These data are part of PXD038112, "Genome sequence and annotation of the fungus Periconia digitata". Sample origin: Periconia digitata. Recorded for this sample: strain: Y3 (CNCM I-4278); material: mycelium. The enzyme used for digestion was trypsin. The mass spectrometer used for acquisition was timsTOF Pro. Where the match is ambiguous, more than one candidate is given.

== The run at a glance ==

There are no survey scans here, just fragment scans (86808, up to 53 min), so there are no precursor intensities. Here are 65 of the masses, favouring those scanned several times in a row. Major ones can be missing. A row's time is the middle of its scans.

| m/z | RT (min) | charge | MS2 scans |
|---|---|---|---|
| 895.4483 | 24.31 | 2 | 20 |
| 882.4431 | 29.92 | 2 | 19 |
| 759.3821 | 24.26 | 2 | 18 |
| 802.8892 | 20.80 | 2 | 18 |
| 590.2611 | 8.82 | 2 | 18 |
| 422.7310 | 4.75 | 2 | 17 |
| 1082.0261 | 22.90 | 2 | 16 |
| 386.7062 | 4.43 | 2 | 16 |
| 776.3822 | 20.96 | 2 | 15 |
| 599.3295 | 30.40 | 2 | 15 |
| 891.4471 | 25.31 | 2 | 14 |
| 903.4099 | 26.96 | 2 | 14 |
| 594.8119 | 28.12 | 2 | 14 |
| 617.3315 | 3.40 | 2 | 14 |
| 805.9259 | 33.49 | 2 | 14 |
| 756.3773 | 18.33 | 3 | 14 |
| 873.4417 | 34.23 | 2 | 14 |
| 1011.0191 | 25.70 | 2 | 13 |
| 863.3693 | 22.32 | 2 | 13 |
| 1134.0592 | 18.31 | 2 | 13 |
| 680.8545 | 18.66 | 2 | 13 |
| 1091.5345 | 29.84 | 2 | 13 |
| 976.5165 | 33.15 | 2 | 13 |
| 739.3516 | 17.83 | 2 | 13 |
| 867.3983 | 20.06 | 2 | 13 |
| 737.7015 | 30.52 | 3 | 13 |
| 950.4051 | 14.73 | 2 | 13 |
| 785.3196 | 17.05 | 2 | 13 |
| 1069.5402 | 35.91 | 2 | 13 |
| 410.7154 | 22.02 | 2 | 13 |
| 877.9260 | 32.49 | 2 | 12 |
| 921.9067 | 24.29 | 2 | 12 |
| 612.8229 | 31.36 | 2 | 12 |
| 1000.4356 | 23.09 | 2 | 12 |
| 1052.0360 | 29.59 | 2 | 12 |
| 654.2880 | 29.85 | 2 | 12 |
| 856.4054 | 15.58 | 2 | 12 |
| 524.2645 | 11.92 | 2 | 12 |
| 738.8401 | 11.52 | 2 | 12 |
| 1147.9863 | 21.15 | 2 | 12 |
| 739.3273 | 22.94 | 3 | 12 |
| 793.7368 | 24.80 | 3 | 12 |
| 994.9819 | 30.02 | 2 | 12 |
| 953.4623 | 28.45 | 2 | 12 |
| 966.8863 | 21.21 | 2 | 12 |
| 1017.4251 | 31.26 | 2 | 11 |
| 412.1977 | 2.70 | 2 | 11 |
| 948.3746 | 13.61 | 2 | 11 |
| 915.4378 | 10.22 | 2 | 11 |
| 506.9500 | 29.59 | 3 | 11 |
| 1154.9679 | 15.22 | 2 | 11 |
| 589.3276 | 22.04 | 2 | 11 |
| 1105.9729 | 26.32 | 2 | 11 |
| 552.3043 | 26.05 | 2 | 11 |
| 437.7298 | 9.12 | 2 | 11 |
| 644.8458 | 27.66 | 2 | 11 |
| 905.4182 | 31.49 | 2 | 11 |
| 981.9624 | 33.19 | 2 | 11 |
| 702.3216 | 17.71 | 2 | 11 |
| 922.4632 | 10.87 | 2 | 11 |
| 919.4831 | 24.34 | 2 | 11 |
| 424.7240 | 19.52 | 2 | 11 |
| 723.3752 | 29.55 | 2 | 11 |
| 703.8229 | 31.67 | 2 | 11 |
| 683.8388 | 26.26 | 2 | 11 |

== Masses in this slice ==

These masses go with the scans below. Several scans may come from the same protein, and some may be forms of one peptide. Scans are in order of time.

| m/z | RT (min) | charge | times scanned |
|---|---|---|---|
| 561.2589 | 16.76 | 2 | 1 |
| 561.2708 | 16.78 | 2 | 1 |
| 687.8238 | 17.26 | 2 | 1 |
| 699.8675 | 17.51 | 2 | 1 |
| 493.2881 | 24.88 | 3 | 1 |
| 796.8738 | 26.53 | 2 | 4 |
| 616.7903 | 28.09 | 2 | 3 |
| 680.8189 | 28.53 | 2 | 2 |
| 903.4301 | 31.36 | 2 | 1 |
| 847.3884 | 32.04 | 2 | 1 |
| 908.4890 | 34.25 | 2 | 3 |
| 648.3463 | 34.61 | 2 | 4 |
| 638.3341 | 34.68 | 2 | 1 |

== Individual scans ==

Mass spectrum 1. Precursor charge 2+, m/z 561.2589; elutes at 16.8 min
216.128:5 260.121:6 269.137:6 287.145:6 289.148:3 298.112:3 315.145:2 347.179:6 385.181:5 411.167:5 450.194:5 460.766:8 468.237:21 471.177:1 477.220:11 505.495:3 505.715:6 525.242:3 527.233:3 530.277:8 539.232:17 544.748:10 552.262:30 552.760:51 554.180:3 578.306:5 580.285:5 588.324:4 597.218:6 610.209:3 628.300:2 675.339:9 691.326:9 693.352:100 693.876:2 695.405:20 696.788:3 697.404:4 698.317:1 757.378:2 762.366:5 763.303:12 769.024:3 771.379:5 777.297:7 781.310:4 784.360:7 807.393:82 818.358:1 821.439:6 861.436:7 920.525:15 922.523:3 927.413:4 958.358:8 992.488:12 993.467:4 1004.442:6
Rank 1: QWNPQFSSK [long shot]
Ions assigned: 468.237: y4, 693.352: y6 +PQ, 347.179: y6^2+, 807.393: y7 +N, 993.467: y8 +W, 315.145: b2 +QW, 675.339: y6-18, 298.112: b2-17, 411.167: b3-18, 287.145: a2, 552.262: p-18^2+, 552.760: p-17^2+, 450.194: internal-QFSS

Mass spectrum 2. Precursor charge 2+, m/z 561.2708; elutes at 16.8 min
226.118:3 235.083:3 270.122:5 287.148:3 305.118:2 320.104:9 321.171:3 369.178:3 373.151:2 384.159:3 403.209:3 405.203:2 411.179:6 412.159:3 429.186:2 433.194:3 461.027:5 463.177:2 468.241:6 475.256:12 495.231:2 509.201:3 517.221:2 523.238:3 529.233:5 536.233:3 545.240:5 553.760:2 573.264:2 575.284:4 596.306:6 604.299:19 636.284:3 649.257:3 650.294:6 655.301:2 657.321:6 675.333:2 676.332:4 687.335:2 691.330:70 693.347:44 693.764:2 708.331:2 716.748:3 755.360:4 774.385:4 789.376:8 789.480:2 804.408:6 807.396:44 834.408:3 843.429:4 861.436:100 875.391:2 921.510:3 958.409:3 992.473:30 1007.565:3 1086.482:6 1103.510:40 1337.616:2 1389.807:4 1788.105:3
Rank 1: QWNPQFSSK [very likely]
Ions assigned: 321.171: y3 +SSK, 468.241: y4 +F, 596.306: y5 +Q, 693.347: y6 +P, 807.396: y7 +N, 429.186: b3 +QWN, 675.333: y6-18, 676.332: y6-17, 789.376: y7-18, 411.179: b3-18, 412.159: b3-17, 509.201: b4-17, 636.284: b5-18, 958.409: b8-17, 287.148: a2
Likely interfering peptide: MMGLSEAQTR/2 at m/z 562.26, with 433.194: b4, 475.256: y4, 604.299: y5, 691.330: y6, 861.436: y8, 992.473: y9

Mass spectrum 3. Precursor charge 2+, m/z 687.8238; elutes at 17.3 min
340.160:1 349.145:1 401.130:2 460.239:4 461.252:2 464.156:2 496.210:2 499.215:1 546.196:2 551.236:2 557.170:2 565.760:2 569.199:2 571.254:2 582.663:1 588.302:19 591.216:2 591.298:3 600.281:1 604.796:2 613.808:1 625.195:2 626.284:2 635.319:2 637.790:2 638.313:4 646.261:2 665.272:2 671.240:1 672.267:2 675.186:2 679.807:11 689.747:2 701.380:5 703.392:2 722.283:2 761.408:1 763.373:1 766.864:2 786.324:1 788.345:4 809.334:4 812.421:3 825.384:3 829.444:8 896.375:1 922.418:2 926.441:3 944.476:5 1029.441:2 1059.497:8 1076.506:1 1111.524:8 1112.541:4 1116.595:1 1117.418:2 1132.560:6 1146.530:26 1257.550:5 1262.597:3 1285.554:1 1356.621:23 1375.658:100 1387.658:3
Rank 1: VESDDQIQDGLR [very likely]
Ions assigned: 460.239: y4, 588.302: y5 +Q, 701.380: y6 +I, 829.444: y7 +Q, 944.476: y8 +D, 1059.497: y9 +D, 1146.530: y10 +S, 546.196: b5, 812.421: y7-17, 1257.550: y11-18

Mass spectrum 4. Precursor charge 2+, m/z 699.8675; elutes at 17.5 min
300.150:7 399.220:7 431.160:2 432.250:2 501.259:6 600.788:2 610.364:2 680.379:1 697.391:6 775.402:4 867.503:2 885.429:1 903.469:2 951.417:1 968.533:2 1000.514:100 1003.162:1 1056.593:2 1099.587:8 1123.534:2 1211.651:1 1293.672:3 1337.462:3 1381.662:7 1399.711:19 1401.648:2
Rank 1: ADIVPQQSQSIGR [very likely]
Ions assigned: 432.250: y4, 775.402: y7 +QSQ, 903.469: y8 +Q, 1000.514: y9 +P, 1099.587: y10 +V, 300.150: b3 +ADI, 399.220: b4 +V

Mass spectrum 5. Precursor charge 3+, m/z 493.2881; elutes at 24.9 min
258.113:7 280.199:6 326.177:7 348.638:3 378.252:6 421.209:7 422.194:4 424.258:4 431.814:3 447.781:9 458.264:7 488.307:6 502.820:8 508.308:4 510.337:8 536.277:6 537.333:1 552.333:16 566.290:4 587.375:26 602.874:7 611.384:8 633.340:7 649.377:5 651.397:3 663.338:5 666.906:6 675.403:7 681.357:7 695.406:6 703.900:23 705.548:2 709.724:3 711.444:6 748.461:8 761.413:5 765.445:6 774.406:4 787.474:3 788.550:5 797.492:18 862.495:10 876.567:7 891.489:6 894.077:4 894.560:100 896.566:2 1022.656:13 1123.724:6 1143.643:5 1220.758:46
Rank 1: AGEPTKPPIVELVK [near certain]
Ions assigned: 488.307: y4, 587.375: y5 +V, 894.560: y8 +PPI, 447.781: y8^2+, 1022.656: y9 +K, 1220.758: y11 +PT, 675.403: y12^2+ +E, 681.357: b7, 891.489: b9 +PI, 502.820: y9-18^2+, 695.406: y13-17^2+, 566.290: b6-18, 663.338: b7-18

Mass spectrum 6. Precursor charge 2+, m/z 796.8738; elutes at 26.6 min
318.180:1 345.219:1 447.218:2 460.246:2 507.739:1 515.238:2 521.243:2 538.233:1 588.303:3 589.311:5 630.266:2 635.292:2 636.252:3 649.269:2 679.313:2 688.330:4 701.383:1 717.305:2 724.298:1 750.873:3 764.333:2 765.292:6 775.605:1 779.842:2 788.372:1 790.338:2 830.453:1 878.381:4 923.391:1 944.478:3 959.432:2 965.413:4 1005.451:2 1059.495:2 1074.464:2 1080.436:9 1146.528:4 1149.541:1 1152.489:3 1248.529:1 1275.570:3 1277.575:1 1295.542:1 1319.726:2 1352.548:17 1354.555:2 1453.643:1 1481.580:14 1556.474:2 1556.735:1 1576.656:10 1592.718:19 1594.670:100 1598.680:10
Against scan 3, this peptide measures about 218.10 Da heavier. The peaks in common include scan 3's y4, y5, y6, y8, y9 and y10.
Rank 1: AFVESDDQIQDGLR [very likely]
Ions assigned: 345.219: y3 +GLR, 460.246: y4 +D, 588.303: y5 +Q, 701.383: y6 +I, 944.478: y8 +DQ, 1059.495: y9 +D, 1146.528: y10 +S, 1275.570: y11 +E, 318.180: b3 +AFV, 447.218: b4 +E, 649.269: b6 +SD, 1005.451: b9 +DQI, 1248.529: b11 +QD, 521.243: y9-18^2+, 679.313: y12-17^2+, 788.372: p-17^2+

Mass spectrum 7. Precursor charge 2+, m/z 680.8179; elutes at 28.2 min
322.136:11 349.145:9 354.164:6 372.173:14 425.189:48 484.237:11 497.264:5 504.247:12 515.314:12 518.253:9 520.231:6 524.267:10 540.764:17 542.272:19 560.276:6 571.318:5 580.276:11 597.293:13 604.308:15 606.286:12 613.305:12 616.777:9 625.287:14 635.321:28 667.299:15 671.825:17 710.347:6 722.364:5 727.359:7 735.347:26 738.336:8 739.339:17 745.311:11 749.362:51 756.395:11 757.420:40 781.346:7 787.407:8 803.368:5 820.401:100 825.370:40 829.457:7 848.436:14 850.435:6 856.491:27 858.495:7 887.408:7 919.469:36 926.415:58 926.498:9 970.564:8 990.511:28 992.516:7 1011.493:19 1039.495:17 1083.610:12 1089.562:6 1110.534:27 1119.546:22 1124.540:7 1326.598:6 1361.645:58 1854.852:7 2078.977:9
Rank 1: SYALTSAFEDTR [near certain]
Ions assigned: 520.231: y4, 667.299: y5 +F, 738.336: y6 +A, 825.370: y7 +S, 926.415: y8 +T, 1039.495: y9 +L, 1110.534: y10 +A, 322.136: b3 +SYA, 518.253: b5-18
Likely interfering peptide: ELEAVANPIM(+15.99)MK/2 at m/z 681.34, with 372.173: b3, 635.321: y5, 727.359: b7, 749.362: y6, 820.401: y7, 919.469: y8, 1119.546: y10

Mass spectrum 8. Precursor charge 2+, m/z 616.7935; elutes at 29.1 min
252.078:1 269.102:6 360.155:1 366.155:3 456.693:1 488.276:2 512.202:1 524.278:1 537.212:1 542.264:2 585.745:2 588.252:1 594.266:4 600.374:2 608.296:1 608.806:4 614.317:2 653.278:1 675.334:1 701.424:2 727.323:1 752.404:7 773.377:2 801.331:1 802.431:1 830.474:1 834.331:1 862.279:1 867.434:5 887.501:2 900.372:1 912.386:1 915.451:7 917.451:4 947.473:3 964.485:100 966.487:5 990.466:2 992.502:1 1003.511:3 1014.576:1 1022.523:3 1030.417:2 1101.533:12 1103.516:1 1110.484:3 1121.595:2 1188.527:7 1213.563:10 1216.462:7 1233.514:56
Rank 1: MHPDFVSMLR [near certain]
Ions assigned: 752.404: y6, 867.434: y7 +D, 964.485: y8 +P, 1101.533: y9 +H, 269.102: b2 +MH, 366.155: b3 +P, 727.323: b6 +DFV, 947.473: y8-17, 542.264: y9-18^2+, 608.296: p-17^2+

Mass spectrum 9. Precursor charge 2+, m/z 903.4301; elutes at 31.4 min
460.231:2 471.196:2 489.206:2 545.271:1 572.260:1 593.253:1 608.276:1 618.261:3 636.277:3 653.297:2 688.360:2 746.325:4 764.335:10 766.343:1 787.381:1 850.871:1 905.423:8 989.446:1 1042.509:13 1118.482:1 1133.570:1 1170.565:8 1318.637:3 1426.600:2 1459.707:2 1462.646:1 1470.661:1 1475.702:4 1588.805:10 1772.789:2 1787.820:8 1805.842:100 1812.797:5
Rank 1: GC(+57.02)IGTFQPQELDDGLR [very likely]
Ions assigned: 688.360: y6, 1042.509: y9 +PQE, 1170.565: y10 +Q, 1475.702: y13 +GTF, 489.206: b5, 636.277: b6 +F, 764.335: b7 +Q, 989.446: b9 +PQ, 1118.482: b10 +E, 471.196: b5-18, 618.261: b6-18, 746.325: b7-18, 1805.842: p

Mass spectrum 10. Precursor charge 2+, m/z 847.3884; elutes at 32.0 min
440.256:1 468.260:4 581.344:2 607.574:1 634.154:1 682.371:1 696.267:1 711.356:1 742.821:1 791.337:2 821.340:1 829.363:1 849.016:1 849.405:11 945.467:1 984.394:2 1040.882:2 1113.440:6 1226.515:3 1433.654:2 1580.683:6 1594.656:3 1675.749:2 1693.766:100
Rank 1: LPWAIEYADSDNGSR [very likely]
Ions assigned: 821.340: y8, 984.394: y9 +Y, 1113.440: y10 +E, 1226.515: y11 +I, 1580.683: y14 +PWA, 468.260: b4, 581.344: b5 +I, 1693.766: p

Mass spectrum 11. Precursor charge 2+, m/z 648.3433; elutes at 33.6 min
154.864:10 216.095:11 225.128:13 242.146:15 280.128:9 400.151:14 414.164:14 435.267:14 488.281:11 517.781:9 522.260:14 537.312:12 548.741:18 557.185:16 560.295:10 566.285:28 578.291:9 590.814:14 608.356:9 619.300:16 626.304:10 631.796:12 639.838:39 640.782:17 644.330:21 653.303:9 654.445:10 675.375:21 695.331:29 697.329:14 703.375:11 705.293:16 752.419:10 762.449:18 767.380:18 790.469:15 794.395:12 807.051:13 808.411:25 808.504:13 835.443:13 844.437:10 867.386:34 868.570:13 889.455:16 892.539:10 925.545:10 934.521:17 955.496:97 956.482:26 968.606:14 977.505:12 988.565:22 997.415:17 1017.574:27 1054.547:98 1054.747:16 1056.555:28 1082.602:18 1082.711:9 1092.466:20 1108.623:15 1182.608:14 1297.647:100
Rank 1: LQVFLESFANK [near certain]
Ions assigned: 566.285: y5, 695.331: y6 +E, 808.411: y7 +L, 955.496: y8 +F, 1054.547: y9 +V, 1182.608: y10 +Q, 242.146: b2 +LQ, 488.281: b4 +VF, 639.838: p-17^2+

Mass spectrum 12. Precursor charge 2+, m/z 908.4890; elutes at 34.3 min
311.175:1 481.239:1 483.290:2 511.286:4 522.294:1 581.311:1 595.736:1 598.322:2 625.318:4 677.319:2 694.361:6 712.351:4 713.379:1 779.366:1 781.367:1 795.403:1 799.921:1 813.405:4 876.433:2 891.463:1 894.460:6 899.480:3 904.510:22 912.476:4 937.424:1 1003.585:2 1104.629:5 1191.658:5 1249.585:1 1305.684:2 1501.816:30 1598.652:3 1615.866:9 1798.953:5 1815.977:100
Rank 1: unknown

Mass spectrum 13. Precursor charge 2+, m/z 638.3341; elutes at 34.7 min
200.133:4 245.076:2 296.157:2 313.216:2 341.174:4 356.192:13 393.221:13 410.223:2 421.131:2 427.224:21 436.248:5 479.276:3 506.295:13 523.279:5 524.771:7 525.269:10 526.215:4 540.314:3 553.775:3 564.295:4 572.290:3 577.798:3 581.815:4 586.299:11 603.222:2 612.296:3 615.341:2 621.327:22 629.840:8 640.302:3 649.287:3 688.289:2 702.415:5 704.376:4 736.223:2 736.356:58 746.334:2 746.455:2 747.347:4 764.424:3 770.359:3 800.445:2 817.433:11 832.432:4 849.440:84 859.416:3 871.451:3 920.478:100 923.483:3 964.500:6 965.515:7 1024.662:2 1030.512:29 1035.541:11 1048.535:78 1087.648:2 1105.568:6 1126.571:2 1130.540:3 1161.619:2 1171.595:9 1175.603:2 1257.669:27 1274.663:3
Rank 1: NLQAIDDIFAR [near certain]
Ions assigned: 393.221: y3 +FAR, 621.327: y5 +DI, 736.356: y6 +D, 849.440: y7 +I, 920.478: y8 +A, 1048.535: y9 +Q, 524.771: y9^2+, 1161.619: y10 +L, 356.192: b3 +NLQ, 427.224: b4 +A, 540.314: b5 +I, 770.359: b7 +DD, 1030.512: b9 +IF, 523.279: b5-17

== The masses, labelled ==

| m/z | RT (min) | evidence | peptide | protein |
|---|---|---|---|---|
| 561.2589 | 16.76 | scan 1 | QWNPQFSSK (only a guess) | AMMECR1 domain-containing protein (A0A9W4XNH7), if the peptide is right |
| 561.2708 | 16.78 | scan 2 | QWNPQFSSK | AMMECR1 domain-containing protein (A0A9W4XNH7) |
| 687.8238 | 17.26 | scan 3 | VESDDQIQDGLR | PX domain-containing protein (A0A9W4U6R9) |
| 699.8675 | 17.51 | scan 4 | ADIVPQQSQSIGR | Uncharacterized protein (A0A9W4U1Q7) |
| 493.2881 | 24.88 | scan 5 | AGEPTKPPIVELVK | PX domain-containing protein (A0A9W4U6R9) |
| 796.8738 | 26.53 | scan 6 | AFVESDDQIQDGLR | PX domain-containing protein (A0A9W4U6R9) |
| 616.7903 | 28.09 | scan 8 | MHPDFVSMLR | PX domain-containing protein (A0A9W4U6R9) |
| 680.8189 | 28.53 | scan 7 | SYALTSAFEDTR | AMMECR1 domain-containing protein (A0A9W4XNH7) |
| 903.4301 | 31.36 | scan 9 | GC(+57.02)IGTFQPQELDDGLR | AMMECR1 domain-containing protein (A0A9W4XNH7) |
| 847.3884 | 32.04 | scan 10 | LPWAIEYADSDNGSR | Uncharacterized protein (A0A9W4U1Q7) |
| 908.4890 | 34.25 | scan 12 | not assigned | - |
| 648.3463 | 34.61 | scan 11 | LQVFLESFANK | PX domain-containing protein (A0A9W4U6R9) |
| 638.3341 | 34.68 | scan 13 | NLQAIDDIFAR | Uncharacterized protein (A0A9W4U1Q7) |

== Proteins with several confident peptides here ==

- Scans 2, 7 and 9: 3 peptides of AMMECR1 domain-containing protein (PDIGIT_LOCUS11547, A0A9W4XNH7). These scans cover residues 35-43 and 168-195 of its 314 residues. Scan 1 may belong here too.
- Scans 3, 5, 6, 8 and 11: 5 peptides of PX domain-containing protein (PDIGIT_LOCUS2223, A0A9W4U6R9). These scans cover residues 151-161, 603-616 and 962-985 of its 990 residues.
- Scans 4, 10 and 13: 3 peptides of Uncharacterized protein (PDIGIT_LOCUS1403, A0A9W4U1Q7). These scans cover residues 20-34, 70-80 and 83-95 of its 421 residues.